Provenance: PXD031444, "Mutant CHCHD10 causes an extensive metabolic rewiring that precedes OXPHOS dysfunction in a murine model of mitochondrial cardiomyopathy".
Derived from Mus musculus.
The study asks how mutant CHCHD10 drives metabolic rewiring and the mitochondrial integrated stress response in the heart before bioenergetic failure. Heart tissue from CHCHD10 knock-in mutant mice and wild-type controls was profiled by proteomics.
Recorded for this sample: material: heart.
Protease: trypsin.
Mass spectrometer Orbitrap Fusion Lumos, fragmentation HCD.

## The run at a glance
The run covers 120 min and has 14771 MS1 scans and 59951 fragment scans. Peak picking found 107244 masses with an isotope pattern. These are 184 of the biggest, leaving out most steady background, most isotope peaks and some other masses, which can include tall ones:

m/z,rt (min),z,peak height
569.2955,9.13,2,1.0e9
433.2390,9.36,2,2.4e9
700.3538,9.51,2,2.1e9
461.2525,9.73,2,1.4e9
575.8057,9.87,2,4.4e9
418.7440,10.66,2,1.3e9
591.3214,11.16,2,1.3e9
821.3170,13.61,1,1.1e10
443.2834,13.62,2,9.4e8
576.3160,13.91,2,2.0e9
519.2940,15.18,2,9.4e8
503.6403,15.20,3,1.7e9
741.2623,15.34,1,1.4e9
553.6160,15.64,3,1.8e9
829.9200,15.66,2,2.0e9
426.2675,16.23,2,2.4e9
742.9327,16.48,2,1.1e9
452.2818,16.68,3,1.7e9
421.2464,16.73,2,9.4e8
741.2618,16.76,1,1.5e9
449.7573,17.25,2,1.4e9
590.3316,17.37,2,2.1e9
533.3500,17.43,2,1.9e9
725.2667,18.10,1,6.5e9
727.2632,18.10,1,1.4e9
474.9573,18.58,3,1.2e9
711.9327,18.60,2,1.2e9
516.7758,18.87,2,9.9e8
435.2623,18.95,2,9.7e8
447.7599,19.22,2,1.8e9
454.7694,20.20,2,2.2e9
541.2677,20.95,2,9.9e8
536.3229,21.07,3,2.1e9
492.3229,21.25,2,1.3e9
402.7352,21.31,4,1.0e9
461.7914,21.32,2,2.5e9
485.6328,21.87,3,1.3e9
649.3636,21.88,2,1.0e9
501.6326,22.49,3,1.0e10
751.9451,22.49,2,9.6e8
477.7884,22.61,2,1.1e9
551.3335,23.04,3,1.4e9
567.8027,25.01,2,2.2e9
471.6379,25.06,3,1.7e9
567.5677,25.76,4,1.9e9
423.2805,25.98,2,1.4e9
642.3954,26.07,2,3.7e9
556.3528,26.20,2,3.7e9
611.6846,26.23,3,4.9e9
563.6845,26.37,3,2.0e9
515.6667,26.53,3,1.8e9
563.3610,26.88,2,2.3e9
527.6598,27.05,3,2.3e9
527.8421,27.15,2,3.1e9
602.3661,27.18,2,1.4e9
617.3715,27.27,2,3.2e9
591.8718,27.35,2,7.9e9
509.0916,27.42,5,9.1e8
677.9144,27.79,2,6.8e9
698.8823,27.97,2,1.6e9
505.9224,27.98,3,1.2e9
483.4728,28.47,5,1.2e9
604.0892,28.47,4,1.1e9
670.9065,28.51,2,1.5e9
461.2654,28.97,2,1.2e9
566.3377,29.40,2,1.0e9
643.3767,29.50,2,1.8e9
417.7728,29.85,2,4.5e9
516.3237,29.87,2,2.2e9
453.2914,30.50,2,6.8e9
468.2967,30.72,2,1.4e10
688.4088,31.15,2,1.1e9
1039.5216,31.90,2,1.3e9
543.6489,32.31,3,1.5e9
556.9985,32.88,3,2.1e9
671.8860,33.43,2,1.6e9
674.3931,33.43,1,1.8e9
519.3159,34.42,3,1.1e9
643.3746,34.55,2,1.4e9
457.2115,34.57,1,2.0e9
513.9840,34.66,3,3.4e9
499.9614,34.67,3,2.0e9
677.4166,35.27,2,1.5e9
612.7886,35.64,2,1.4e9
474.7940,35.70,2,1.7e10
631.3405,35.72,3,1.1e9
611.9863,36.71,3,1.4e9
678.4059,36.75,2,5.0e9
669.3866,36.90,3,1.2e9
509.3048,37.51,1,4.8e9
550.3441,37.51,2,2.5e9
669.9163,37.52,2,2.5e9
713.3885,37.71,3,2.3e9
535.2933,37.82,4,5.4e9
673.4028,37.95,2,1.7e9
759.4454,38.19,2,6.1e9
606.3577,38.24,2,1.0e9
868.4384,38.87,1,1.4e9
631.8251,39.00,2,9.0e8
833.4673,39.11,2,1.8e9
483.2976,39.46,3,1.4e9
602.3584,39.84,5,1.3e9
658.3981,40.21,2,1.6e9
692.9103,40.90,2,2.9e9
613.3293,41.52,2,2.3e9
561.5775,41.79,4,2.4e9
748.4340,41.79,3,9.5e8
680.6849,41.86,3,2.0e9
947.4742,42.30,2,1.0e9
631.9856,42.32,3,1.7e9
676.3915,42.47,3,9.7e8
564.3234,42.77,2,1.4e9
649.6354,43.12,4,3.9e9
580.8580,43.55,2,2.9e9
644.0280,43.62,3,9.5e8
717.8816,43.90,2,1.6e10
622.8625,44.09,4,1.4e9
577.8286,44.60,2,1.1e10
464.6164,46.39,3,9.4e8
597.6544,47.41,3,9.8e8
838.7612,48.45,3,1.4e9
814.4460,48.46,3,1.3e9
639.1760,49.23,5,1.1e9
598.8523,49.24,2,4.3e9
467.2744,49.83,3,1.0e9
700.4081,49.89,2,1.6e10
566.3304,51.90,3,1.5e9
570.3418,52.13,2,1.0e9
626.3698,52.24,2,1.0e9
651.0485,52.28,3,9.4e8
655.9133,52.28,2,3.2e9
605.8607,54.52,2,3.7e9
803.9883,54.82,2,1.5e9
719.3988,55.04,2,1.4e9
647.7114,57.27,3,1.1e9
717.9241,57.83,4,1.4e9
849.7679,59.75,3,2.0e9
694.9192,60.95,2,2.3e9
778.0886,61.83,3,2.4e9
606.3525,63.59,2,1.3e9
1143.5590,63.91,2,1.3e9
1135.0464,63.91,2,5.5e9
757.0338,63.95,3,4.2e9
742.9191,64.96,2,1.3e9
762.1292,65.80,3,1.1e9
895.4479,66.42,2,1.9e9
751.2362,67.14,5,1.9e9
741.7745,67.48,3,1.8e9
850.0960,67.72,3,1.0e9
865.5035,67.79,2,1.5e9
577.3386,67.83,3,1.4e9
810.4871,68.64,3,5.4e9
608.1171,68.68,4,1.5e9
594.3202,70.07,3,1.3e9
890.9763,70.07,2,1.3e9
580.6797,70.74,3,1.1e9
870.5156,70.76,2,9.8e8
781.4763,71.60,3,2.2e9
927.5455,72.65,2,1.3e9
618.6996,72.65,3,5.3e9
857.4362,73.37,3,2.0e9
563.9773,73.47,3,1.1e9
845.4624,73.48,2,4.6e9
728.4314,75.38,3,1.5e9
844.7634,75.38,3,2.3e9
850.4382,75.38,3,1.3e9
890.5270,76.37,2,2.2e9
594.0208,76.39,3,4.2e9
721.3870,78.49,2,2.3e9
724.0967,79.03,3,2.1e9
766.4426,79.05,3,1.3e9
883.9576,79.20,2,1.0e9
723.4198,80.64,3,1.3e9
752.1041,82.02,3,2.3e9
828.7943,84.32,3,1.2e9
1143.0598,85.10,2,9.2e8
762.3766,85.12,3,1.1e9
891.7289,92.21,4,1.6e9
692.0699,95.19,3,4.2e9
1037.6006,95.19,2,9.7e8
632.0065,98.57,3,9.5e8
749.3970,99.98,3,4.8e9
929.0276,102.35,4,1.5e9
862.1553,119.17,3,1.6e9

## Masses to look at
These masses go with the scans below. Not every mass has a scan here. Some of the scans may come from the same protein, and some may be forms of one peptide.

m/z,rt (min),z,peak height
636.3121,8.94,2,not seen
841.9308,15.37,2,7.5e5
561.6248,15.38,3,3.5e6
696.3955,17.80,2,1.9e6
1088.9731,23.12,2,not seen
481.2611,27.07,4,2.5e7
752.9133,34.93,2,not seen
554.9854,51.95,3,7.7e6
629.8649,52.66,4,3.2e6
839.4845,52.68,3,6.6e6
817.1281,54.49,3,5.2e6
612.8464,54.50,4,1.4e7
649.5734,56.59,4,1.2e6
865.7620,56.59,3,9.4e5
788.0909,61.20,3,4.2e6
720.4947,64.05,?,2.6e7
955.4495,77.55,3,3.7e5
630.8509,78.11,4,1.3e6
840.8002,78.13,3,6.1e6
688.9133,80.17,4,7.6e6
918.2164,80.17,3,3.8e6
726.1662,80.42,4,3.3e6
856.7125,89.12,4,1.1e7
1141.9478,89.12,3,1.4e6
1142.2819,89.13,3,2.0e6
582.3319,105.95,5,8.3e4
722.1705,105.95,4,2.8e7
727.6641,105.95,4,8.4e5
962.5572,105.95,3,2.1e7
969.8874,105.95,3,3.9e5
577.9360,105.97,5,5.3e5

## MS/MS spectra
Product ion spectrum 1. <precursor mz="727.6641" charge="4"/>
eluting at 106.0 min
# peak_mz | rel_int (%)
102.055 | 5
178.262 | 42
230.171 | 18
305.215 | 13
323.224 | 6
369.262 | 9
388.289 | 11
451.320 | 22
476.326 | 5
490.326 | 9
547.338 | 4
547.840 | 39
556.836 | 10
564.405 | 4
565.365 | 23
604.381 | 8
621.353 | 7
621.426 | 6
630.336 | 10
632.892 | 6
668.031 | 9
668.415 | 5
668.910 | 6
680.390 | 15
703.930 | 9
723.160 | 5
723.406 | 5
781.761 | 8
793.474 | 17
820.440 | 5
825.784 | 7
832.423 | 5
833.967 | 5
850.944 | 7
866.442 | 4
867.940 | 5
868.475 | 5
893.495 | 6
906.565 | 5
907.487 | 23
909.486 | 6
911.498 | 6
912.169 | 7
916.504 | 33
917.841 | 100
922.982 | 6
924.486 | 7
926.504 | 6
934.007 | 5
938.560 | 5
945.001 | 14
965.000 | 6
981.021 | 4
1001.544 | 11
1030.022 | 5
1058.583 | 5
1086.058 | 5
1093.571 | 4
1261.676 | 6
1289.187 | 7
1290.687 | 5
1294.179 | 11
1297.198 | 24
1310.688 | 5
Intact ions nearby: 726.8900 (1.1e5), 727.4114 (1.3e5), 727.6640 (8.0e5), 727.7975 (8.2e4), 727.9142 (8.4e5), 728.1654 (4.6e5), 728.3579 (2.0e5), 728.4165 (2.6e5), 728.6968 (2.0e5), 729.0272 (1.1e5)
Peptide call: (+304.21)-K(+304.21)IEDLGAAMEEALILDNK(+304.21) with a sodium ion in place of a proton (+21.982 Da) (unlocalised)
Reliability: probable
Competing matches: n/a
Annotation: 102.055 (E immonium), 305.215 (tag ion), 369.262 (b(1)(2+)), 451.320 (y(1)), 490.326 (b(3)(2+)), 547.840 (b(4)(2+)), 565.365 (y(2)), 604.381 (b(5)(2+)), 621.353 (y(8)(2+)), 632.892 (b(6)(2+)), 668.415 (b(7)(2+)), 680.390 (y(3)), 703.930 (b(8)(2+)), 723.160 (p-H2O(4+)), 723.406 (p-NH3(4+)), 793.474 (y(4)), 833.967 (b(10)(2+)), 850.944 (y(13)(2+)), 906.565 (y(5)), 907.487 (y(14)(2+)), 909.486 (b(11)(2+)), 945.001 (b(12)(2+)), 965.000 (y(15)(2+)), 1001.544 (b(13)(2+)), 1086.058 (y(17)(2+))

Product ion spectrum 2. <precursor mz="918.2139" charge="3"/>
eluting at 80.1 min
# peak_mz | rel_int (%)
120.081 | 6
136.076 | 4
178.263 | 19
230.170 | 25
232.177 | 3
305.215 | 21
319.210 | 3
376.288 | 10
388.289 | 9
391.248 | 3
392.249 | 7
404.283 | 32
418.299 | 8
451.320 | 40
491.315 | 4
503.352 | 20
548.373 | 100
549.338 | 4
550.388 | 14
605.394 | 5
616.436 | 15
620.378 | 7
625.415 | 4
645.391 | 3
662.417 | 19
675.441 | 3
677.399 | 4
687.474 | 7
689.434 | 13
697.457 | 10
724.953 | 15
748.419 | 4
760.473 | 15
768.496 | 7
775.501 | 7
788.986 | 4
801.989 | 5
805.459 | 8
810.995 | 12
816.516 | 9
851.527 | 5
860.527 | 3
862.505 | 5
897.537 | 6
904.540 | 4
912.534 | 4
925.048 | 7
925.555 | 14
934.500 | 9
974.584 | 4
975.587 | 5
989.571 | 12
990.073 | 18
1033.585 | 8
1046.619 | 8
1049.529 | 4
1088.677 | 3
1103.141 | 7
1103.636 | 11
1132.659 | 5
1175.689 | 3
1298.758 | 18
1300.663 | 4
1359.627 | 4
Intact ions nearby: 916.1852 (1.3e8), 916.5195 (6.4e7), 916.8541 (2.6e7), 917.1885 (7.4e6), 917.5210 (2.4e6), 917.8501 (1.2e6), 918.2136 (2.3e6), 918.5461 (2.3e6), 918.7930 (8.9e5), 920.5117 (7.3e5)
Peptide call: (+304.21)-VVIAEK(+304.21)EAATVEELNPK(+304.21)
Reliability: secure
Competing matches: n/a
Annotation: 305.215 (tag ion), 376.288 (a(1)), 404.283 (b(1)), 451.320 (y(1)), 503.352 (b(2)), 548.373 (y(2)), 616.436 (b(3)), 645.391 (y(3)-NH3), 662.417 (y(3)), 687.474 (b(4)), 689.434 (b(7)(2+)), 724.953 (b(8)(2+)), 760.473 (b(9)(2+)), 775.501 (y(4)), 801.989 (b(10)-H2O(2+)), 810.995 (b(10)(2+)), 816.516 (b(5)), 851.527 (b(11)-H2O(2+)), 860.527 (b(11)(2+)), 904.540 (y(5)), 912.534 (p-NH3(3+)), 925.048 (b(12)(2+)), 925.555 (b(12)(2+) M+1), 989.571 (b(13)(2+)), 990.073 (b(13)(2+) M+1), 1033.585 (y(6)), 1103.141 (b(15)(2+)), 1103.636 (b(15)(2+) M+1), 1132.659 (y(7))
Probable second peptide in the scan: (+304.21)-LMAGQEDSNGC(+57.02)INYEAFVK(+304.21), 3+, precursor 918.79. Ions: 549.338 (b(2)), 550.388 (y(2)), 620.378 (b(3)), 677.399 (b(4)), 697.457 (y(3)), 768.496 (y(4)), 805.459 (b(5)), 897.537 (y(5)), 934.500 (b(6)), 1049.529 (b(7))

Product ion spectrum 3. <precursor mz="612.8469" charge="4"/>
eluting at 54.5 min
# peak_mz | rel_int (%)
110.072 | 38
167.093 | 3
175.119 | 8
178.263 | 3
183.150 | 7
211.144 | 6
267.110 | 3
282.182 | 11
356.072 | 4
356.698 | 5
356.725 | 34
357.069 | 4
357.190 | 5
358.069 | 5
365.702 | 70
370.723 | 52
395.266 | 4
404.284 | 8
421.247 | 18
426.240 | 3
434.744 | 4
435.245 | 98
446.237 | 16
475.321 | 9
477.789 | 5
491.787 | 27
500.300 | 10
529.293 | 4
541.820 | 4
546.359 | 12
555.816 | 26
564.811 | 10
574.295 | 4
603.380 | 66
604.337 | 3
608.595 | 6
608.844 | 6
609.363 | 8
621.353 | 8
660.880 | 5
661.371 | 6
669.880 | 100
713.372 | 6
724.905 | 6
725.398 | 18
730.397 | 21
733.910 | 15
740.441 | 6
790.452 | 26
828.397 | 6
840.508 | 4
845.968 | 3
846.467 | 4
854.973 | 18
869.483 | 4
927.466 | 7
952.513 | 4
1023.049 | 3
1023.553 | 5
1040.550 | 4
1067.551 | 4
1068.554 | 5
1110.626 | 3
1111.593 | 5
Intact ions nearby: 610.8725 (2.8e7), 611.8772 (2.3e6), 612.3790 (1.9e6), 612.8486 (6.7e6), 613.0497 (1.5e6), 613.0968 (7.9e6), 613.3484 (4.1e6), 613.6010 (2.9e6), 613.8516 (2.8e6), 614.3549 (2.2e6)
Peptide call: (+304.21)-VAAGHELQPLAIVDQRPSSR
Reliability: secure
Competing matches: n/a
Annotation: 110.072 (H immonium), 175.119 (y(1)), 183.150 (PL-CO internal), 211.144 (PL internal), 267.110 (HE internal), 282.182 (PLA internal), 356.698 (y(6)-H2O(2+)), 357.190 (y(6)-NH3(2+)), 365.702 (y(6)(2+)), 370.723 (b(5)(2+)), 395.266 (PLAI internal), 404.284 (b(1)), 426.240 (b(6)-H2O(2+)), 435.245 (b(6)(2+)), 446.237 (y(4)), 475.321 (b(2)), 491.787 (b(7)(2+)), 529.293 (y(9)(2+)), 546.359 (b(3)), 555.816 (b(8)(2+)), 564.811 (y(10)(2+)), 603.380 (b(4)), 604.337 (b(9)(2+)), 608.595 (p-NH3(4+)), 608.844 (p-NH3(4+) M+1), 609.363 (PLAIVD internal), 621.353 (y(11)(2+)), 660.880 (b(10)(2+)), 661.371 (y(12)-NH3(2+)), 669.880 (y(12)(2+)), 713.372 (y(6)-NH3), 724.905 (y(13)-H2O(2+)), 725.398 (y(13)-NH3(2+)), 730.397 (y(6)), 733.910 (y(13)(2+)), 740.441 (b(5)), 790.452 (y(14)(2+)), 828.397 (y(7)-NH3), 845.968 (y(15)-H2O(2+)), 846.467 (y(15)-NH3(2+)), 854.973 (y(15)(2+)), 869.483 (b(6)), 927.466 (y(8)-NH3), 1023.049 (y(19)(2+)), 1023.553 (y(19)(2+) M+1), 1040.550 (y(9)-NH3), 1110.626 (b(8)), 1111.593 (y(10)-NH3)

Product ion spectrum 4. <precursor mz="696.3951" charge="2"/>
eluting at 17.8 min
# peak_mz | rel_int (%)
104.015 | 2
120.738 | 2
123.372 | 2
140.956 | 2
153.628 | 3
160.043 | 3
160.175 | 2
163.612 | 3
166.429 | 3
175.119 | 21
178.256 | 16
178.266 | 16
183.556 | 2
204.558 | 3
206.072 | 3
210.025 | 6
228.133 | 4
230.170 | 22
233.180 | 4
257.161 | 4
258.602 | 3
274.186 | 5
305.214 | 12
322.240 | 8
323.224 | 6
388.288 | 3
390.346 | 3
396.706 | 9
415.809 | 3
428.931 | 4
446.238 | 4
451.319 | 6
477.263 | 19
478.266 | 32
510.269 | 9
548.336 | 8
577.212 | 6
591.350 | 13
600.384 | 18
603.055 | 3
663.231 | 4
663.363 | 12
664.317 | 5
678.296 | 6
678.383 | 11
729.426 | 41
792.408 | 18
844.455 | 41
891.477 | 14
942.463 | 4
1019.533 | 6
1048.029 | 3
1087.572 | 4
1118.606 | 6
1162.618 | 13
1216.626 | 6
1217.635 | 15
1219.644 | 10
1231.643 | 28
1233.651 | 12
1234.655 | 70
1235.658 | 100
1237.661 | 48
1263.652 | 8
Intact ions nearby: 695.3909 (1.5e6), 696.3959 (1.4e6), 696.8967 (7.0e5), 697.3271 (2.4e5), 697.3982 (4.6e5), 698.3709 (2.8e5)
Peptide call: K(+304.21)DDEVQVVR
Reliability: favoured
Competing matches: (+304.21)-KDDEVQVVR (outside chance)
Annotation for the first candidate: 175.119 (y(1)), 257.161 (y(2)-NH3), 274.186 (y(2)), 305.214 (tag ion), 396.706 (b(4)(2+)), 446.238 (b(5)(2+)), 510.269 (b(6)(2+)), 548.336 (b(2)), 600.384 (y(5)), 663.363 (b(3)), 729.426 (y(6)), 792.408 (b(4)), 844.455 (y(7)), 891.477 (b(5)), 942.463 (y(8)-NH3), 1019.533 (b(6)), 1118.606 (b(7))

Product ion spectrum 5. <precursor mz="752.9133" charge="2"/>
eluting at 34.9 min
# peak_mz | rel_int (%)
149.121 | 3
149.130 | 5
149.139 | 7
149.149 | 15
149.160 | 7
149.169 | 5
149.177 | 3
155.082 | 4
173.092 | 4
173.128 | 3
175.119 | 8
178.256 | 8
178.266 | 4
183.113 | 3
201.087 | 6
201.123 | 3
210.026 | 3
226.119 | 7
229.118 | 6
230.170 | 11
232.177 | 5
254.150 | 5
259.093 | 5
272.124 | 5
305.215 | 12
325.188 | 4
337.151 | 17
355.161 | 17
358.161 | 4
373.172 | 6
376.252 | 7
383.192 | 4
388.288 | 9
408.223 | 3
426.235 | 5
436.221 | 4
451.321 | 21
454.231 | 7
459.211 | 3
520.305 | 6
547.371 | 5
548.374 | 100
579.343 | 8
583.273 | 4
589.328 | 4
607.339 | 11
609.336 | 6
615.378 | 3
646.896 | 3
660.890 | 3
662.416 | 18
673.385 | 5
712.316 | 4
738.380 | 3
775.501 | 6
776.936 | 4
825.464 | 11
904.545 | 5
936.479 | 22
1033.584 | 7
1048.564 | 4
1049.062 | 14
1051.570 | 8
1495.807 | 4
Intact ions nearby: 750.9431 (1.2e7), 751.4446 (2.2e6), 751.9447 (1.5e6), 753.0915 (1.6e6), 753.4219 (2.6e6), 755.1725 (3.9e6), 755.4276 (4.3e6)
Compared with scan 2, this peptide measures about 1247.81 Da lighter. Shared peaks include scan 2's y(1), y(2), y(3), y(4), y(5) and y(6).
Peptide call: EAATVEELNPK(+304.21)
Reliability: secure
Competing matches: n/a
Annotation: 173.092 (a(2)), 201.087 (b(2)), 272.124 (b(3)), 305.215 (tag ion), 325.188 (LNP internal), 355.161 (b(4)-H2O), 358.161 (VEE internal), 373.172 (b(4)), 451.321 (y(1)), 454.231 (b(5)-H2O), 459.211 (TVEE internal), 548.374 (y(2)), 583.273 (b(6)-H2O), 662.416 (y(3)), 712.316 (b(7)-H2O), 775.501 (y(4)), 904.545 (y(5)), 1033.584 (y(6))

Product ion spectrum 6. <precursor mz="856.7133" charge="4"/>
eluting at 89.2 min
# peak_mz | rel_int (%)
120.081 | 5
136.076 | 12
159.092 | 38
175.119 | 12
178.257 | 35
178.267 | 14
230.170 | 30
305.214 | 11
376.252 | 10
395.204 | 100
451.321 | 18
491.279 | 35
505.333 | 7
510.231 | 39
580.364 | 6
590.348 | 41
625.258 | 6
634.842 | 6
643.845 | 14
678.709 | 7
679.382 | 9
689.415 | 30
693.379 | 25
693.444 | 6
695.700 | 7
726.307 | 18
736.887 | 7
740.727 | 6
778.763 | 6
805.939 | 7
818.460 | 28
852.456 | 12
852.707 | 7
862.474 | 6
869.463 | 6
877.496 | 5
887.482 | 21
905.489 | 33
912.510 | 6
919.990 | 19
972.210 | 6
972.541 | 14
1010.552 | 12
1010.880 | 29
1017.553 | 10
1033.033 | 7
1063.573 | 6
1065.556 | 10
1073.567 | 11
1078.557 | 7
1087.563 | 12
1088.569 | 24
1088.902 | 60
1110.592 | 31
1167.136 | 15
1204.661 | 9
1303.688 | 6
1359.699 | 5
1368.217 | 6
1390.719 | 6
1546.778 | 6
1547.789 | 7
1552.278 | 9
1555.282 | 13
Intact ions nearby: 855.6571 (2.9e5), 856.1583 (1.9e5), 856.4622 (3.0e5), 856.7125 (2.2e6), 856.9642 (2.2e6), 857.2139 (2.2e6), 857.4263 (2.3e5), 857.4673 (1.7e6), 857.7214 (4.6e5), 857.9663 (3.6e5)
Peptide call: (+304.21)-ADVVESWIGEK(+304.21)ENSLK(+304.21)TDDYGR
Reliability: secure
Competing matches: n/a
Annotation: 136.076 (Y immonium), 159.092 (W immonium), 175.119 (y(1)), 305.214 (tag ion), 376.252 (b(1)), 395.204 (y(3)), 491.279 (b(2)), 510.231 (y(4)), 590.348 (b(3)), 625.258 (y(5)), 678.709 (y(12)(3+)), 689.415 (b(4)), 726.307 (y(6)), 736.887 (y(10)(2+)), 740.727 (y(14)(3+)), 818.460 (b(5)), 852.456 (p-NH3(4+)), 852.707 (p-NH3(4+) M+1), 869.463 (y(17)(3+)), 877.496 (a(6)), 887.482 (b(6)-H2O), 905.489 (b(6)), 972.210 (b(18)(3+)), 972.541 (b(18)(3+) M+1), 1010.552 (b(19)(3+)), 1010.880 (b(19)(3+) M+1), 1017.553 (y(12)(2+)), 1073.567 (b(7)-H2O), 1110.592 (y(14)(2+)), 1167.136 (y(15)(2+)), 1204.661 (b(8)), 1303.688 (y(17)(2+)), 1359.699 (y(18)-NH3(2+)), 1368.217 (y(18)(2+)), 1390.719 (b(10))

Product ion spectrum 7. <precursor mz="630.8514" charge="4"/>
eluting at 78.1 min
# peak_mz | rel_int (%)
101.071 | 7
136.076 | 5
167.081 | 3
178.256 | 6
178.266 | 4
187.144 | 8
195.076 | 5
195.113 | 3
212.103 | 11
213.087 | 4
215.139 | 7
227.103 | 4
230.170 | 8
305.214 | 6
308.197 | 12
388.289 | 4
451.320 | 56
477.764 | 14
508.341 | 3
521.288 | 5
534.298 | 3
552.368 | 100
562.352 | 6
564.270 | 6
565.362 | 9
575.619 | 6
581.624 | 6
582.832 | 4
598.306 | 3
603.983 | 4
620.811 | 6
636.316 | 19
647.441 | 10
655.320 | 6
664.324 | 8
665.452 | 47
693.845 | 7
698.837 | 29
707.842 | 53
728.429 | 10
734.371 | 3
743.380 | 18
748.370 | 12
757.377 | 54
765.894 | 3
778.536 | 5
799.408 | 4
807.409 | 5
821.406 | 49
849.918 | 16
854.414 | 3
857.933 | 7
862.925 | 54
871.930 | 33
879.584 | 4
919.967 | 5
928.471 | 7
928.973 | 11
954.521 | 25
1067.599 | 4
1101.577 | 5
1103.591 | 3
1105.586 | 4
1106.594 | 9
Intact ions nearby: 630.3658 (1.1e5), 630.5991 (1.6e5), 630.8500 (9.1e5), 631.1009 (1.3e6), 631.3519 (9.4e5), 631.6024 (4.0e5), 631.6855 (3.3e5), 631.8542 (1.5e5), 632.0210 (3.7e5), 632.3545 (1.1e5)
Peptide call: (+304.21)-TDDYGRDLSSVQTLLTK(+304.21)
Reliability: secure
Competing matches: n/a
Annotation: 101.071 (Q immonium), 136.076 (Y immonium), 187.144 (TL-CO internal), 215.139 (TL internal), 305.214 (tag ion), 451.320 (y(1)), 521.288 (b(2)), 552.368 (y(2)), 564.270 (b(7)(2+)), 620.811 (b(8)(2+)), 636.316 (b(3)), 647.441 (y(3)-H2O), 655.320 (b(9)-H2O(2+)), 664.324 (b(9)(2+)), 665.452 (y(3)), 698.837 (b(10)-H2O(2+)), 707.842 (b(10)(2+)), 748.370 (b(11)-H2O(2+)), 757.377 (b(11)(2+)), 778.536 (y(4)), 821.406 (b(12)(2+)), 862.925 (b(13)-H2O(2+)), 871.930 (b(13)(2+)), 879.584 (y(5)), 919.967 (b(14)-NH3(2+)), 928.471 (b(14)(2+)), 928.973 (b(14)(2+) M+1)

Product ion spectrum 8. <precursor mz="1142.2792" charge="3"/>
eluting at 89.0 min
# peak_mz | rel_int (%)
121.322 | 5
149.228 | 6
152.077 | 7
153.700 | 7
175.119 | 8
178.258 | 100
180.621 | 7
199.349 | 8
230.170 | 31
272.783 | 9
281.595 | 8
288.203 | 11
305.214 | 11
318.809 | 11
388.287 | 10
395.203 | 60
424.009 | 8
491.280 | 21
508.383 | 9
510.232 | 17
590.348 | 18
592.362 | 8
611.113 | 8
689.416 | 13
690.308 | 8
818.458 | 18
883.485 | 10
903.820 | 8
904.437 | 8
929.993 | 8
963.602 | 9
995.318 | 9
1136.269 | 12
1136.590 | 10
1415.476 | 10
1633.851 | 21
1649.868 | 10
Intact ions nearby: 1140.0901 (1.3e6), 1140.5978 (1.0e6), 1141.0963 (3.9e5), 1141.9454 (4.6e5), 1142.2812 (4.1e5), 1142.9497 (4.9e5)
Peptide call: (+304.21)-ADVVESWIGEK(+304.21)ENSLK(+304.21)TDDYGR selected as M+1
Reliability: probable
Competing matches: (+304.21)-ADVVESWIGEK(+304.21)EN(+0.98)SLK(+304.21)TDDYGR (outside chance)
Annotation for the first candidate: 175.119 (y(1)), 305.214 (tag ion), 395.203 (y(3)), 491.280 (b(2)), 510.232 (y(4)), 590.348 (b(3)), 689.416 (b(4)), 818.458 (b(5)), 1136.269 (p-NH3(3+))

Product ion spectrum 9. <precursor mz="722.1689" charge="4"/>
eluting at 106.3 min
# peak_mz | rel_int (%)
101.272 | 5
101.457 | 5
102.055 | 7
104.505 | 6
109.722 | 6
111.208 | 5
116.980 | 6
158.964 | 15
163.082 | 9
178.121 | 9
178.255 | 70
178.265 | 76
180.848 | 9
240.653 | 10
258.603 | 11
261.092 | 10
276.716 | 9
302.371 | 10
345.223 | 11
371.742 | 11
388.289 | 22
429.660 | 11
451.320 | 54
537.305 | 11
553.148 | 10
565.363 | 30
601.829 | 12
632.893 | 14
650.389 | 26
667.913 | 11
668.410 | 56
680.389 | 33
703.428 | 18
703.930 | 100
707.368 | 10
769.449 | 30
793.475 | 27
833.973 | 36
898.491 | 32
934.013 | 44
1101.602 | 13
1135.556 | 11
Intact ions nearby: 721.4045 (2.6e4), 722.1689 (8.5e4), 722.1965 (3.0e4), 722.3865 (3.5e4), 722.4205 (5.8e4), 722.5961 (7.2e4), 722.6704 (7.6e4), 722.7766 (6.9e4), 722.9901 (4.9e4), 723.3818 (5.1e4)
Compared with scan 1, this peptide measures about 21.98 Da lighter. Shared peaks include scan 1's b(6)(2+), b(7)(2+), b(8)(2+), b(10)(2+), y(1), y(2), y(3) and y(4). Shifted by that mass, divided by the ion's charge: that scan's b(11)(2+) to 898.491, b(12)(2+) to 934.013.
Peptide call: (+304.21)-K(+304.21)IEDLGAAMEEALILDNK(+304.21)
Reliability: secure
Competing matches: n/a
Annotation: 102.055 (E immonium), 261.092 (ME internal), 451.320 (y(1)), 565.363 (y(2)), 632.893 (b(6)(2+)), 668.410 (b(7)(2+)), 680.389 (y(3)), 703.930 (b(8)(2+)), 769.449 (b(9)(2+)), 793.475 (y(4)), 833.973 (b(10)(2+)), 898.491 (b(11)(2+)), 934.013 (b(12)(2+))

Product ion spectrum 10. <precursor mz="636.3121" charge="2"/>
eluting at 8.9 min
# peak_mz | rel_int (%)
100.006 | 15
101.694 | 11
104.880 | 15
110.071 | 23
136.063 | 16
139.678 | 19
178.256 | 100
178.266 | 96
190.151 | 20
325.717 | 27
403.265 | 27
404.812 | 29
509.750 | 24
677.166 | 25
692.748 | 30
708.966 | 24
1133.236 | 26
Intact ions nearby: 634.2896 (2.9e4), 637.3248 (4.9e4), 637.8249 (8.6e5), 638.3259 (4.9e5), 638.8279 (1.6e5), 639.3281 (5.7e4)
Peptide call: no reliable match

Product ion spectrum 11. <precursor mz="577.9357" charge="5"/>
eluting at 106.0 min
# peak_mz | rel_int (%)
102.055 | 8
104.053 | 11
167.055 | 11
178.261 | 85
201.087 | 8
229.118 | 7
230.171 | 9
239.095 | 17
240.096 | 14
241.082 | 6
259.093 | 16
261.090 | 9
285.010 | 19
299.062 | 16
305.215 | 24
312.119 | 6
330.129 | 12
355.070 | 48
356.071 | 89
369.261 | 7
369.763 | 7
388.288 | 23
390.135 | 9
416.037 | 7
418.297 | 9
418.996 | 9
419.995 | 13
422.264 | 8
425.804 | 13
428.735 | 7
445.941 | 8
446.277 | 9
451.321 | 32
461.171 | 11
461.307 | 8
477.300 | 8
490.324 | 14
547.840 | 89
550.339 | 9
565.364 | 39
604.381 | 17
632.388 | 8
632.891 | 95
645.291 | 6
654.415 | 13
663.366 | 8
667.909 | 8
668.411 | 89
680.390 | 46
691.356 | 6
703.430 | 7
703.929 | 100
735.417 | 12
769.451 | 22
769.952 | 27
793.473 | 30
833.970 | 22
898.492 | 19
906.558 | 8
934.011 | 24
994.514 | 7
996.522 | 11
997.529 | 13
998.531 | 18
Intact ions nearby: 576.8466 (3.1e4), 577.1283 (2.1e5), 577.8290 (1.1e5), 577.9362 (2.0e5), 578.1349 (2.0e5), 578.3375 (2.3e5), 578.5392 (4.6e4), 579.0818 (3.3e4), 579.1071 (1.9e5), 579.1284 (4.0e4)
The same neutral mass as scan 9, in a different charge state and at about the same time. The peaks in common include that scan's b(9)(2+), b(10)(2+), b(11)(2+), b(12)(2+), y(1), y(2), y(3) and y(4).
Peptide call: (+304.21)-K(+304.21)IEDLGAAMEEALILDNK(+304.21)
Reliability: secure
Competing matches: n/a
Annotation: 102.055 (E immonium), 104.053 (M immonium), 201.087 (EA internal), 229.118 (DL internal), 241.082 (EE-H2O internal), 259.093 (EE internal), 261.090 (ME internal), 305.215 (tag ion), 312.119 (EEA-H2O internal), 330.129 (EEA internal), 369.261 (b(1)(2+)), 390.135 (MEE internal), 425.804 (b(2)(2+)), 451.321 (y(1)), 461.171 (AMEE internal), 490.324 (b(3)(2+)), 547.840 (b(4)(2+)), 565.364 (y(2)), 604.381 (b(5)(2+)), 632.891 (b(6)(2+)), 663.366 (y(3)-NH3), 668.411 (b(7)(2+)), 680.390 (y(3)), 703.929 (b(8)(2+)), 769.451 (b(9)(2+)), 769.952 (b(9)(2+) M+1), 793.473 (y(4)), 833.970 (b(10)(2+)), 898.492 (b(11)(2+)), 906.558 (y(5)), 934.011 (b(12)(2+))

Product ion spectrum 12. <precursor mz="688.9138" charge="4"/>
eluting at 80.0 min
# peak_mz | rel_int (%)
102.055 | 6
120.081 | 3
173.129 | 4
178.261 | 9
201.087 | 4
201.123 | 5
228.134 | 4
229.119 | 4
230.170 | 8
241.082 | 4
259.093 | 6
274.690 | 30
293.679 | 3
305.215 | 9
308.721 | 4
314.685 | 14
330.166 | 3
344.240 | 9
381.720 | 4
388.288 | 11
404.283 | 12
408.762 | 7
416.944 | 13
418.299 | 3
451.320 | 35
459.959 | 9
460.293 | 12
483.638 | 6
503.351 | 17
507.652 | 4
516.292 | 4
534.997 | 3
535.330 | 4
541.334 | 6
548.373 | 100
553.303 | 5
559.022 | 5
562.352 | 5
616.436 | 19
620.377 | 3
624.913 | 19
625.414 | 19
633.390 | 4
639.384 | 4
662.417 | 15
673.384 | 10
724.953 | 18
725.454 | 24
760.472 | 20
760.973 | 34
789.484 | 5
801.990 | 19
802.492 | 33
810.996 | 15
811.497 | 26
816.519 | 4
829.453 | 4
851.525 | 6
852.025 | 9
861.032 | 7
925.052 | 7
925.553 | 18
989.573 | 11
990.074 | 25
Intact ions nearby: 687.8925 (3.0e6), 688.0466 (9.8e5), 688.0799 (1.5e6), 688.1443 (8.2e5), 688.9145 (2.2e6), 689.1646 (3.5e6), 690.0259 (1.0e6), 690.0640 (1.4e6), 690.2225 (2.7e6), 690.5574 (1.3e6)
The same neutral mass as scan 2, at another charge and at about the same time. The peaks in common include scan 2's b(8)(2+), b(9)(2+), b(10)(2+), b(12)(2+), b(13)(2+), y(1), y(2) and y(3).
Peptide call: (+304.21)-VVIAEK(+304.21)EAATVEELNPK(+304.21)
Reliability: secure
Competing matches: n/a
Annotation: 102.055 (E immonium), 173.129 (TV-CO internal), 201.087 (AE internal), 201.123 (TV internal), 228.134 (LN internal), 229.119 (VE internal), 241.082 (EE-H2O internal), 259.093 (EE internal), 274.690 (y(2)(2+)), 305.215 (tag ion), 330.166 (TVE internal), 404.283 (b(1)), 451.320 (y(1)), 503.351 (b(2)), 548.373 (y(2)), 562.352 (EK(+304.21) internal), 616.436 (b(3)), 624.913 (b(6)(2+)), 625.414 (b(6)(2+) M+1), 633.390 (AEK(+304.21) internal), 662.417 (y(3)), 724.953 (b(8)(2+)), 725.454 (b(8)(2+) M+1), 760.472 (b(9)(2+)), 760.973 (b(9)(2+) M+1), 801.990 (b(10)-H2O(2+)), 802.492 (b(10)-H2O(2+) M+1), 810.996 (b(10)(2+)), 811.497 (b(10)(2+) M+1), 816.519 (b(5)), 851.525 (b(11)-H2O(2+)), 852.025 (b(11)-NH3(2+)), 925.052 (b(12)(2+)), 989.573 (b(13)(2+)), 990.074 (b(13)(2+) M+1)

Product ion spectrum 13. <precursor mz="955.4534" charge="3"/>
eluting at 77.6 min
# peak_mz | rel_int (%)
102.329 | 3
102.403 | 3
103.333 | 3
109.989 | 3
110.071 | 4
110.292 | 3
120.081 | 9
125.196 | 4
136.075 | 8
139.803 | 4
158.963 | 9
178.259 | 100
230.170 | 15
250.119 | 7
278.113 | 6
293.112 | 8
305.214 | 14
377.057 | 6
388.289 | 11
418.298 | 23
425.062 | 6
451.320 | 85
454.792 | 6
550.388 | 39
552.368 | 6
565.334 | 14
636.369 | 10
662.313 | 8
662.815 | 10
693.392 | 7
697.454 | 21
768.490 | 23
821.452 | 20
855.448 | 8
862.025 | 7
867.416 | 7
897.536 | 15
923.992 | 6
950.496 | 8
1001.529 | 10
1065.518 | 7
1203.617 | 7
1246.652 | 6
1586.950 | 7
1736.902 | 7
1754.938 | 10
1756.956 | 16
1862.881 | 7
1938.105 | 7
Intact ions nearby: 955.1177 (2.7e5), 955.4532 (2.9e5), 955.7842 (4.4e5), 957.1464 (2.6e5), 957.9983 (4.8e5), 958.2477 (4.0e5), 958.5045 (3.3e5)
Peptide call: unassigned

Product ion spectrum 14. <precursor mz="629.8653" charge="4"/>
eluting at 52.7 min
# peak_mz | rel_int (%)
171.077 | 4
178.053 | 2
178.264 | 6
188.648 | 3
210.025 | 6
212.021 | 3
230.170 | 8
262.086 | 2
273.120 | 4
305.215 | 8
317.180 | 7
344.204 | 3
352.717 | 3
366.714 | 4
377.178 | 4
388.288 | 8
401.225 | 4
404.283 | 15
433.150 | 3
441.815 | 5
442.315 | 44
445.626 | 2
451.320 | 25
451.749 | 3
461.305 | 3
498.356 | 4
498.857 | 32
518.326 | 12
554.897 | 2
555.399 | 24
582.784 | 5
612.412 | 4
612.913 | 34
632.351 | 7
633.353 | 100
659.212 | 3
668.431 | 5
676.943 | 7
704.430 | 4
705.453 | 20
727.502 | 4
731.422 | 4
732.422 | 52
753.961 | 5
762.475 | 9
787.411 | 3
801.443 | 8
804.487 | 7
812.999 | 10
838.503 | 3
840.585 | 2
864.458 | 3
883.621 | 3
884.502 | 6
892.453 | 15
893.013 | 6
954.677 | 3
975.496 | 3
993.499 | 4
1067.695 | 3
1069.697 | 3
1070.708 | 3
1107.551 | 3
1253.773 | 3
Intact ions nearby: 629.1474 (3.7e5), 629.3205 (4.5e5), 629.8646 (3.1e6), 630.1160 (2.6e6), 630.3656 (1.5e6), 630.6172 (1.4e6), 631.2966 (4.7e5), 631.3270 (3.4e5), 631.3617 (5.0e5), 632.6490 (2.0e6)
Peptide call: (+304.21)-VNDVC(+57.02)TNGQDLIK(+304.21)K(+304.21)
Reliability: secure
Competing matches: n/a
Annotation: 262.086 (C(+57.02)T internal), 273.120 (TNG internal), 305.215 (tag ion), 404.283 (b(1)), 433.150 (C(+57.02)TNG internal), 442.315 (y(2)(2+)), 451.320 (y(1)), 498.857 (y(3)(2+)), 518.326 (b(2)), 555.399 (y(4)(2+)), 612.913 (y(5)(2+)), 633.353 (b(3)), 668.431 (y(6)-NH3(2+)), 676.943 (y(6)(2+)), 704.430 (a(4)), 705.453 (y(7)(2+)), 732.422 (b(4)), 753.961 (y(8)-NH3(2+)), 762.475 (y(8)(2+)), 804.487 (y(9)-NH3(2+)), 812.999 (y(9)(2+)), 864.458 (a(5)), 883.621 (y(2)), 884.502 (y(10)-NH3(2+)), 892.453 (b(5)), 893.013 (y(10)(2+)), 975.496 (b(6)-H2O), 993.499 (b(6)), 1107.551 (b(7))

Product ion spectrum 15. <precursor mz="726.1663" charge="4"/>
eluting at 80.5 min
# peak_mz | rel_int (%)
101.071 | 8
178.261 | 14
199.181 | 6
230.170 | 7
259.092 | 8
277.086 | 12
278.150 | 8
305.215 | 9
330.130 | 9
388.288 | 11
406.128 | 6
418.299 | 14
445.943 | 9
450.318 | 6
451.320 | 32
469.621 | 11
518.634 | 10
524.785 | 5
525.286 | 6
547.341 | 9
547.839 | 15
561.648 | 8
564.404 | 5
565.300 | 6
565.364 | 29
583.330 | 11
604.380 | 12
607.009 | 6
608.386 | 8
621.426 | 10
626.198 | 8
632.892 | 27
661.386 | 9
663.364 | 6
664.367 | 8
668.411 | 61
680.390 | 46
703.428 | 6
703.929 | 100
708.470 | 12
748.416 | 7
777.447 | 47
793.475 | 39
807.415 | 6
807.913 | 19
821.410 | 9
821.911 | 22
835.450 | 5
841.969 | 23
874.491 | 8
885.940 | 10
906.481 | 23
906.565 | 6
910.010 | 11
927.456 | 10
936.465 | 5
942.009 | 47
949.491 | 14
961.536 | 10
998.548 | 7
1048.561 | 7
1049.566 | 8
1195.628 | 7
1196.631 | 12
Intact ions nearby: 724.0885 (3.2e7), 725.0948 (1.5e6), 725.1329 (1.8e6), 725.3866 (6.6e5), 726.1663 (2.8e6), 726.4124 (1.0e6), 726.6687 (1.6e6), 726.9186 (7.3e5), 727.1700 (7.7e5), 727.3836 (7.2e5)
Relative to scan 9, this peptide measures about 15.99 Da heavier. Recurring here: that scan's b(6)(2+), b(7)(2+), b(8)(2+), y(1), y(2), y(3) and y(4). Moved by the same mass, divided by the ion's charge: that scan's b(9)(2+) to 777.447, b(10)(2+) to 841.969, b(12)(2+) to 942.009.
Peptide call: (+304.21)-K(+304.21)IEDLGAAM(+15.99)EEALILDNK(+304.21)
Reliability: secure
Competing matches: n/a
Annotation: 259.092 (EE internal), 277.086 (M(+15.99)E internal), 305.215 (tag ion), 330.130 (EEA internal), 406.128 (M(+15.99)EE internal), 451.320 (y(1)), 547.839 (b(4)(2+)), 565.364 (y(2)), 604.380 (b(5)(2+)), 632.892 (b(6)(2+)), 663.364 (y(3)-NH3), 668.411 (b(7)(2+)), 680.390 (y(3)), 703.929 (b(8)(2+)), 777.447 (b(9)(2+)), 793.475 (y(4)), 841.969 (b(10)(2+)), 906.565 (y(5)), 942.009 (b(12)(2+)), 998.548 (b(13)(2+))

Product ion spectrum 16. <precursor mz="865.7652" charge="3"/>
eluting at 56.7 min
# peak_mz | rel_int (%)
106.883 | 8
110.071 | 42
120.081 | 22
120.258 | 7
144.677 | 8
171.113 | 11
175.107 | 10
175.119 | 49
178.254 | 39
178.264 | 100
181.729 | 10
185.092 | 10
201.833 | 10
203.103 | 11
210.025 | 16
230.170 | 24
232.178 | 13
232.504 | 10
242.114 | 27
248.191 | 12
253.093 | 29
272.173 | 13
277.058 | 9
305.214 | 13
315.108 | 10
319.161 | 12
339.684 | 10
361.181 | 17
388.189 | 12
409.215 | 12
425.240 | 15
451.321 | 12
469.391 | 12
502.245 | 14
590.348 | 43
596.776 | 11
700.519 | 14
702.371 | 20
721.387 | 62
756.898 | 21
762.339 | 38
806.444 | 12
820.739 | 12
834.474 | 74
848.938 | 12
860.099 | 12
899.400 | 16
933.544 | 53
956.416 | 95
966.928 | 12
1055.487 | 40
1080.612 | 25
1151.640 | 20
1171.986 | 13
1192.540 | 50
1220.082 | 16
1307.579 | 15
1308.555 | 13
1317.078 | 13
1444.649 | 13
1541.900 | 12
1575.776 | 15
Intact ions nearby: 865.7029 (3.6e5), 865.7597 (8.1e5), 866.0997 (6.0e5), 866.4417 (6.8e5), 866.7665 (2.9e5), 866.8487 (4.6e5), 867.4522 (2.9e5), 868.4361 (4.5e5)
Peptide call: (+304.21)-GLDMLVFAHDHVGHGQSEGER
Reliability: secure
Competing matches: n/a
Annotation: 110.071 (H immonium), 120.081 (F immonium), 175.119 (y(1)), 253.093 (HD internal), 305.214 (tag ion), 361.181 (y(3)), 590.348 (b(3)), 596.776 (y(11)(2+)), 702.371 (b(10)(2+)), 721.387 (b(4)), 762.339 (y(7)), 834.474 (b(5)), 848.938 (b(13)(2+)), 860.099 (p-NH3(3+)), 899.400 (y(8)), 933.544 (b(6)), 956.416 (y(9)), 1055.487 (y(10)), 1080.612 (b(7)), 1151.640 (b(8)), 1192.540 (y(11)), 1307.579 (y(12)), 1444.649 (y(13))

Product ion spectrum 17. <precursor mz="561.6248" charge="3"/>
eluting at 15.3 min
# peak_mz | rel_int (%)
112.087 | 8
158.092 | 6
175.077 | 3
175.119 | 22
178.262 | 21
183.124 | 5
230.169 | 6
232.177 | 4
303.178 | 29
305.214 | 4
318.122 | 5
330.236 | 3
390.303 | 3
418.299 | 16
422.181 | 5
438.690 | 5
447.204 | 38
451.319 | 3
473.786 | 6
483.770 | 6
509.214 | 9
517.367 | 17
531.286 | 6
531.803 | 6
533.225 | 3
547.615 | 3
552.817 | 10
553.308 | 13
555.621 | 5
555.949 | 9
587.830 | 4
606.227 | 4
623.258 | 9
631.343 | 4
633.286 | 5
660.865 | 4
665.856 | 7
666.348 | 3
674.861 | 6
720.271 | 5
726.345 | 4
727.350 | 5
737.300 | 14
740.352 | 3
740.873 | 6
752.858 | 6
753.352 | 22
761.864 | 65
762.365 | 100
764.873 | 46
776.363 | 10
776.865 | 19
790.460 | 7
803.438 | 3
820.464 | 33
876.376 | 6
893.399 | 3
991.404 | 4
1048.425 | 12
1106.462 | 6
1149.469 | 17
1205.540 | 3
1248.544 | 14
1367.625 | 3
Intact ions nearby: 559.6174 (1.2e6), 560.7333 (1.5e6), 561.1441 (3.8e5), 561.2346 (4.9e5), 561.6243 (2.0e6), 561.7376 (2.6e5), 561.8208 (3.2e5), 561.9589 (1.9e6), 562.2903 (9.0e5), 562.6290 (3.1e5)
Peptide call: (+304.21)-LVTGDRNNSSC(+57.02)R
Reliability: secure
Competing matches: n/a
Annotation: 112.087 (R-NH3 immonium), 158.092 (y(1)-NH3), 175.119 (y(1)), 305.214 (tag ion), 318.122 (y(2)-NH3), 390.303 (a(1)), 418.299 (b(1)), 422.181 (y(3)), 438.690 (y(7)-NH3(2+)), 447.204 (y(7)(2+)), 473.786 (b(6)(2+)), 509.214 (y(4)), 517.367 (b(2)), 533.225 (y(9)(2+)), 555.621 (p-H2O(3+)), 555.949 (p-NH3(3+)), 587.830 (b(8)(2+)), 606.227 (y(5)-NH3), 623.258 (y(5)), 631.343 (b(9)(2+)), 633.286 (y(11)(2+)), 665.856 (b(10)-H2O(2+)), 666.348 (b(10)-NH3(2+)), 674.861 (b(10)(2+)), 720.271 (y(6)-NH3), 737.300 (y(6)), 790.460 (b(5)), 876.376 (y(7)-NH3), 893.399 (y(7)), 991.404 (y(8)-NH3), 1048.425 (y(9)-NH3), 1149.469 (y(10)-NH3), 1248.544 (y(11)-NH3)

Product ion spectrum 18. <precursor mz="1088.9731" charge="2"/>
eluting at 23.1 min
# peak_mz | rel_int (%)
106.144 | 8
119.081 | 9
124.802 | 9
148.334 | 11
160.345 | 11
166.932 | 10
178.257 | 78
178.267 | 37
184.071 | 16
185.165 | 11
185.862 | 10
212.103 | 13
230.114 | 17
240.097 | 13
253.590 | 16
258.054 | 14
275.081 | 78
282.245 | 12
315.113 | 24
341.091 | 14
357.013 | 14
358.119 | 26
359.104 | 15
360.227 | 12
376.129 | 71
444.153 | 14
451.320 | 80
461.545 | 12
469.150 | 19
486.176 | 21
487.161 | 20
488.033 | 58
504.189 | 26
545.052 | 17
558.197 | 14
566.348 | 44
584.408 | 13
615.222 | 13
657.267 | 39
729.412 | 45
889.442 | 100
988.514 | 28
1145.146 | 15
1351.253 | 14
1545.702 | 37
Peptide call: C(+57.02)NTQQPGC(+57.02)ENVC(+57.02)YDK(+304.21)
Reliability: secure
Competing matches: n/a
Annotation: 212.103 (TQ-H2O internal), 230.114 (TQ internal), 258.054 (b(2)-NH3), 275.081 (b(2)), 315.113 (PGC(+57.02) internal), 358.119 (b(3)-H2O), 359.104 (b(3)-NH3), 376.129 (b(3)), 444.153 (PGC(+57.02)E internal), 451.320 (y(1)), 486.176 (b(4)-H2O), 487.161 (b(4)-NH3), 504.189 (b(4)), 558.197 (PGC(+57.02)EN internal), 566.348 (y(2)), 615.222 (b(5)-NH3), 657.267 (PGC(+57.02)ENV internal), 729.412 (y(3)), 889.442 (y(4)), 988.514 (y(5)), 1545.702 (y(10))

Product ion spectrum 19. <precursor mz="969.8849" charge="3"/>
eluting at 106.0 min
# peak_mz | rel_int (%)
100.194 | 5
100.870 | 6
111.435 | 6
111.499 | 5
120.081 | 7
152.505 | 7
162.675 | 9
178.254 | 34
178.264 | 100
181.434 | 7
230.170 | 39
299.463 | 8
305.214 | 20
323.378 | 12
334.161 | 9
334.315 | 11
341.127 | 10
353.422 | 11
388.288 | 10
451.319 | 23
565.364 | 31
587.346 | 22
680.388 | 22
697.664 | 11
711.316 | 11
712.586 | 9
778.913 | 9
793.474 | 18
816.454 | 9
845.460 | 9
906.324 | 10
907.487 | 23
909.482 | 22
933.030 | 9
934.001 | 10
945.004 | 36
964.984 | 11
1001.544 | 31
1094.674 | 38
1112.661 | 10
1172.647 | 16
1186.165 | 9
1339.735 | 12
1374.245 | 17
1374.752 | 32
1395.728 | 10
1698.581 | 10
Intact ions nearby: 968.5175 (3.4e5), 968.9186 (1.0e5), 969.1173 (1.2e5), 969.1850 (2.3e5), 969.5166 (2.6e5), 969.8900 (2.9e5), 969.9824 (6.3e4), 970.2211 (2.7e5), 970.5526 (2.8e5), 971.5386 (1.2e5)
The same neutral mass as scan 1, in a different charge state and at about the same time. A modification may sit on another residue here, which would move the fragments between the two sites. Recurring here: scan 1's b(11)(2+), b(12)(2+), b(13)(2+), y(1), y(2), y(3), y(4) and y(14)(2+).
Peptide call: (+304.21)-K(+304.21)IEDLGAAMEEALILDNK(+304.21), carrying a sodium ion in place of a proton (+21.982 Da) at an undetermined site
Reliability: probable
Competing matches: n/a
Annotation: 305.214 (tag ion), 451.319 (y(1)), 565.364 (y(2)), 680.388 (y(3)), 793.474 (y(4)), 907.487 (y(14)(2+)), 909.482 (b(11)(2+)), 945.004 (b(12)(2+)), 1001.544 (b(13)(2+)), 1094.674 (b(4))

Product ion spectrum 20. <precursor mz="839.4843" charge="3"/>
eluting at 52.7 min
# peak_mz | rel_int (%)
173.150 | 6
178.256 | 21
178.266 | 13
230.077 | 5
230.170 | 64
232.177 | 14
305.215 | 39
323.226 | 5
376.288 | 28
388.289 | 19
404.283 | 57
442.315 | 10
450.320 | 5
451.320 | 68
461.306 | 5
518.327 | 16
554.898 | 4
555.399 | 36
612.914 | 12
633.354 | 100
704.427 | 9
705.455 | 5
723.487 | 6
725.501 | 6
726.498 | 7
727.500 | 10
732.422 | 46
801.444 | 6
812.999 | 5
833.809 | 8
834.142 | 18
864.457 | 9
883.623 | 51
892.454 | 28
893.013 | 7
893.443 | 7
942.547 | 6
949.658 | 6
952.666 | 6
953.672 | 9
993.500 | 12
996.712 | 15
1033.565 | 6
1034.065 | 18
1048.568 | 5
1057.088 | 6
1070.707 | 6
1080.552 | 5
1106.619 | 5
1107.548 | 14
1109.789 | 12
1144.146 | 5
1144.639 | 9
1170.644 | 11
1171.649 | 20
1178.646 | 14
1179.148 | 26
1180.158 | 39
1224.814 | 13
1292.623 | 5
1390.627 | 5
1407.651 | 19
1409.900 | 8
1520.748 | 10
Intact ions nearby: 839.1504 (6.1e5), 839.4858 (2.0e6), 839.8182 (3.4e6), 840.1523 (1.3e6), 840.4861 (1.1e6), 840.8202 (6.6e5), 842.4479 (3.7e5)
Same neutral mass as scan 14, at another charge and at about the same time. Recurring here: that scan's y(1), y(2), y(2)(2+), y(4)(2+), y(5)(2+), y(7)(2+), y(9)(2+) and y(10)(2+).
Peptide call: (+304.21)-VNDVC(+57.02)TNGQDLIK(+304.21)K(+304.21)
Reliability: secure
Competing matches: n/a
Annotation: 230.077 (ND internal), 305.215 (tag ion), 376.288 (a(1)), 404.283 (b(1)), 442.315 (y(2)(2+)), 451.320 (y(1)), 518.327 (b(2)), 555.399 (y(4)(2+)), 612.914 (y(5)(2+)), 633.354 (b(3)), 704.427 (a(4)), 705.455 (y(7)(2+)), 732.422 (b(4)), 812.999 (y(9)(2+)), 833.809 (p-NH3(3+)), 834.142 (p-NH3(3+) M+1), 864.457 (a(5)), 883.623 (y(2)), 892.454 (b(5)), 893.013 (y(10)(2+)), 942.547 (y(11)(2+)), 993.500 (b(6)), 996.712 (y(3)), 1033.565 (b(13)(2+)), 1048.568 (y(13)-NH3(2+)), 1057.088 (y(13)(2+)), 1107.548 (b(7)), 1109.789 (y(4)), 1224.814 (y(5)), 1292.623 (b(9)), 1390.627 (b(10)-NH3), 1407.651 (b(10)), 1409.900 (y(7)), 1520.748 (b(11))

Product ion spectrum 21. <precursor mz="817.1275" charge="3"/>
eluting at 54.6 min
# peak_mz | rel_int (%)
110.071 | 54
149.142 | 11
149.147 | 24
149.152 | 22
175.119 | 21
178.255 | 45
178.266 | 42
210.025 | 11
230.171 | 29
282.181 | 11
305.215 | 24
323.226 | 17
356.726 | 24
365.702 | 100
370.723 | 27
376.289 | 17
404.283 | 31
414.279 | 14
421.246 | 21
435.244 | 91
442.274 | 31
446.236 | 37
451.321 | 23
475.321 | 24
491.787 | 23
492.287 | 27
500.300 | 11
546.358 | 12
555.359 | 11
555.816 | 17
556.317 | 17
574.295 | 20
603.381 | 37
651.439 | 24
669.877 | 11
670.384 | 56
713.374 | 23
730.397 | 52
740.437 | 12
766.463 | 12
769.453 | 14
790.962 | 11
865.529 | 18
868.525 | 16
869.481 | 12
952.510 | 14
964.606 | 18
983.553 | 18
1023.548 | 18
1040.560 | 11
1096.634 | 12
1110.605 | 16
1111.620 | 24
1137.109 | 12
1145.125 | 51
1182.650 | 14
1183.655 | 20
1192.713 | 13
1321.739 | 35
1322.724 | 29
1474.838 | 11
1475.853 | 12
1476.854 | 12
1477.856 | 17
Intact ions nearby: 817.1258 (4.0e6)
Peptide call: (+304.21)-VAAGHELQPLAIVDQRPSSR selected as M+1
Reliability: probable
Competing matches: n/a
Annotation: 110.071 (H immonium), 175.119 (y(1)), 282.181 (PLA internal), 305.215 (tag ion), 365.702 (y(6)(2+)), 370.723 (b(5)(2+)), 376.289 (a(1)), 404.283 (b(1)), 435.244 (b(6)(2+)), 446.236 (y(4)), 475.321 (b(2)), 491.787 (b(7)(2+)), 492.287 (b(7)(2+) M+1), 546.358 (b(3)), 555.816 (b(8)(2+)), 556.317 (b(8)(2+) M+1), 603.381 (b(4)), 669.877 (y(12)(2+)), 670.384 (y(12)(2+) M+1), 713.374 (y(6)-NH3), 730.397 (y(6)), 740.437 (b(5)), 869.481 (b(6))

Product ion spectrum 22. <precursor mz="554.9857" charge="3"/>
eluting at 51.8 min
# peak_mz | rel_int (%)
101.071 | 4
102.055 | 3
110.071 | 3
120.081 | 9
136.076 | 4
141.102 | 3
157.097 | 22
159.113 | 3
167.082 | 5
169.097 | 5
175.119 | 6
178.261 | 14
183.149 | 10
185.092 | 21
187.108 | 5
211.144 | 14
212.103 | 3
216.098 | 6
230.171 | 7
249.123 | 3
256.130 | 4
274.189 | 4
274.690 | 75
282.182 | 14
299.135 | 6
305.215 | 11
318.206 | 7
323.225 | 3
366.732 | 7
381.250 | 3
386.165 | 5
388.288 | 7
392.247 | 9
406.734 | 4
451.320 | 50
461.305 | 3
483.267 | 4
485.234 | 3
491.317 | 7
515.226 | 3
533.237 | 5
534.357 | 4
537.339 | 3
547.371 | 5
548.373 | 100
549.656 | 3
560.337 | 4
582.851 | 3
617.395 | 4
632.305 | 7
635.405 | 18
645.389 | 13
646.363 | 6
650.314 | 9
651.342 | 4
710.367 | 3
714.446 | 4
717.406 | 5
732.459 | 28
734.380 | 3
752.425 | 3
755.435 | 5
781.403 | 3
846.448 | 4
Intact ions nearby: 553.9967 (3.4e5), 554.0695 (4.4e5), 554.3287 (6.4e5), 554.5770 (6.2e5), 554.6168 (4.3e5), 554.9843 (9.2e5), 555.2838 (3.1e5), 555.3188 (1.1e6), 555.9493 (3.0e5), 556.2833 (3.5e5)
Peptide call: unassigned

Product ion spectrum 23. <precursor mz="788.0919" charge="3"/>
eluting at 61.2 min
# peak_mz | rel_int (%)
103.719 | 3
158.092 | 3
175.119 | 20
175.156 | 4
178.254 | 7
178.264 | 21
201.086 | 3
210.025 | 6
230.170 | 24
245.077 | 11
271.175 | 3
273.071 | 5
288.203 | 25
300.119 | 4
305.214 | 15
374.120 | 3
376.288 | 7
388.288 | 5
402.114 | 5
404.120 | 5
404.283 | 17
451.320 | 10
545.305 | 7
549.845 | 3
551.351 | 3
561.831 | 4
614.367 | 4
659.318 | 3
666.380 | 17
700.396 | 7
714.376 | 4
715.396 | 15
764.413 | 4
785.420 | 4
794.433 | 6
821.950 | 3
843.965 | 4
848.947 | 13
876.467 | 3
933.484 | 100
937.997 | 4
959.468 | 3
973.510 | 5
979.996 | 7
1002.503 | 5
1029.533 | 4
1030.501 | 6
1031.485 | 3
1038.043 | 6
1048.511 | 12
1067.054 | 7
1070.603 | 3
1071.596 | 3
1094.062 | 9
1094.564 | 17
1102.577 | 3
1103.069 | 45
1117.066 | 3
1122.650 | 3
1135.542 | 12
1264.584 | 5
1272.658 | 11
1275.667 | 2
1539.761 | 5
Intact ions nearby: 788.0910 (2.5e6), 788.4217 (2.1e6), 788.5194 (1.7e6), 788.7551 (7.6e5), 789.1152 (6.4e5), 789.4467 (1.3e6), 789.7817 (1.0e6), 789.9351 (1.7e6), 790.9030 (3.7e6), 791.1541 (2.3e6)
Peptide call: (+304.21)-VFDK(+304.21)ESN(+0.98)GTVMGAELR
Reliability: secure
Competing matches: n/a
Annotation: 158.092 (y(1)-NH3), 175.119 (y(1)), 201.086 (AE internal), 271.175 (y(2)-NH3), 288.203 (y(2)), 305.214 (tag ion), 376.288 (a(1)), 404.283 (b(1)), 545.305 (y(5)), 549.845 (b(4)(2+)), 551.351 (b(2)), 614.367 (b(5)(2+)), 659.318 (y(6)-NH3), 666.380 (b(3)), 715.396 (b(7)(2+)), 764.413 (DK(+304.21)ES internal), 785.420 (b(9)-H2O(2+)), 794.433 (b(9)(2+)), 843.965 (b(10)(2+)), 848.947 (y(13)(2+)), 876.467 (y(8)), 933.484 (y(9)), 937.997 (b(12)(2+)), 973.510 (b(13)(2+)), 979.996 (y(15)(2+)), 1030.501 (y(10)-H2O), 1031.485 (y(10)-NH3), 1038.043 (b(14)(2+)), 1048.511 (y(10)), 1135.542 (y(11)), 1264.584 (y(12))

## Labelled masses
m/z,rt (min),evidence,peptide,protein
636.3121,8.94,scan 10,unassigned,-
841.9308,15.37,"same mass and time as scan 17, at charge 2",(+304.21)-LVTGDRNNSSC(+57.02)R,Gja1
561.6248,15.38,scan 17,(+304.21)-LVTGDRNNSSC(+57.02)R,Gja1
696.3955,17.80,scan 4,K(+304.21)DDEVQVVR (site uncertain),Rpl26
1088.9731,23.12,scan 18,C(+57.02)NTQQPGC(+57.02)ENVC(+57.02)YDK(+304.21),Gja1
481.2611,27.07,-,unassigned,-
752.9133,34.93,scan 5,EAATVEELNPK(+304.21),Nap1l4
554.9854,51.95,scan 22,unassigned,-
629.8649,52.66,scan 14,(+304.21)-VNDVC(+57.02)TNGQDLIK(+304.21)K(+304.21),Sptan1
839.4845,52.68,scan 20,(+304.21)-VNDVC(+57.02)TNGQDLIK(+304.21)K(+304.21),Sptan1
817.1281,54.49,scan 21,(+304.21)-VAAGHELQPLAIVDQRPSSR selected as M+1,Gja1
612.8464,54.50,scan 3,(+304.21)-VAAGHELQPLAIVDQRPSSR,Gja1
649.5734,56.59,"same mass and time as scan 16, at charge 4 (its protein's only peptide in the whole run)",(+304.21)-GLDMLVFAHDHVGHGQSEGER,Mgll (rests on one peptide)
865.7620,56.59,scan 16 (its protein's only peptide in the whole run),(+304.21)-GLDMLVFAHDHVGHGQSEGER,Mgll (rests on one peptide)
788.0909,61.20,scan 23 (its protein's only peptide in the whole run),(+304.21)-VFDK(+304.21)ESN(+0.98)GTVMGAELR,Myl4 (rests on one peptide)
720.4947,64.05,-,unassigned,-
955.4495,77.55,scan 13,unassigned,-
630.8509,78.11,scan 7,(+304.21)-TDDYGRDLSSVQTLLTK(+304.21),Sptan1
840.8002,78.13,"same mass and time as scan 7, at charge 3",(+304.21)-TDDYGRDLSSVQTLLTK(+304.21),Sptan1
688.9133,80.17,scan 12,(+304.21)-VVIAEK(+304.21)EAATVEELNPK(+304.21),Nap1l4
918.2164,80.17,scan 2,(+304.21)-VVIAEK(+304.21)EAATVEELNPK(+304.21),Nap1l4
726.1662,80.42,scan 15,(+304.21)-K(+304.21)IEDLGAAM(+15.99)EEALILDNK(+304.21),Sptan1
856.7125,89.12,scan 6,(+304.21)-ADVVESWIGEK(+304.21)ENSLK(+304.21)TDDYGR,Sptan1
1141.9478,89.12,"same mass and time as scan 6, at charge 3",(+304.21)-ADVVESWIGEK(+304.21)ENSLK(+304.21)TDDYGR,Sptan1
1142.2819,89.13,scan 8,(+304.21)-ADVVESWIGEK(+304.21)ENSLK(+304.21)TDDYGR selected as M+1,Sptan1
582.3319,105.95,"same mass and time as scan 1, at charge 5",(+304.21)-K(+304.21)IEDLGAAMEEALILDNK(+304.21) with a sodium ion in place of a proton (+21.982 Da) (unlocalised),Sptan1
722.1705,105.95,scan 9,(+304.21)-K(+304.21)IEDLGAAMEEALILDNK(+304.21),Sptan1
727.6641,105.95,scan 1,(+304.21)-K(+304.21)IEDLGAAMEEALILDNK(+304.21) with a sodium ion in place of a proton (+21.982 Da) (unlocalised),Sptan1
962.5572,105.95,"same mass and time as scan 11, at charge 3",(+304.21)-K(+304.21)IEDLGAAMEEALILDNK(+304.21),Sptan1
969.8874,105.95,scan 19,"(+304.21)-K(+304.21)IEDLGAAMEEALILDNK(+304.21) plus a sodium ion in place of a proton (+21.982 Da), site not determined",Sptan1
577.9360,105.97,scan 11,(+304.21)-K(+304.21)IEDLGAAMEEALILDNK(+304.21),Sptan1

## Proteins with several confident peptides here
- Scans 1, 6, 7, 8, 9, 11, 14, 15, 19 and 20: 4 peptides of Spectrin alpha chain, non-erythrocytic 1 (Sptan1, P16546). These scans cover residues 1926-1939, 1985-2017 and 2264-2281 of its 2472 residues.
- Scans 2, 5 and 12: 2 peptides of Nucleosome assembly protein 1-like 4 (Nap1l4, Q78ZA7). These scans cover residues 141-157 of its 375 residues.
- Scans 3, 17, 18 and 21: 3 peptides of Gap junction alpha-1 protein (Gja1, P23242). These scans cover residues 54-68, 288-299 and 347-366 of its 382 residues.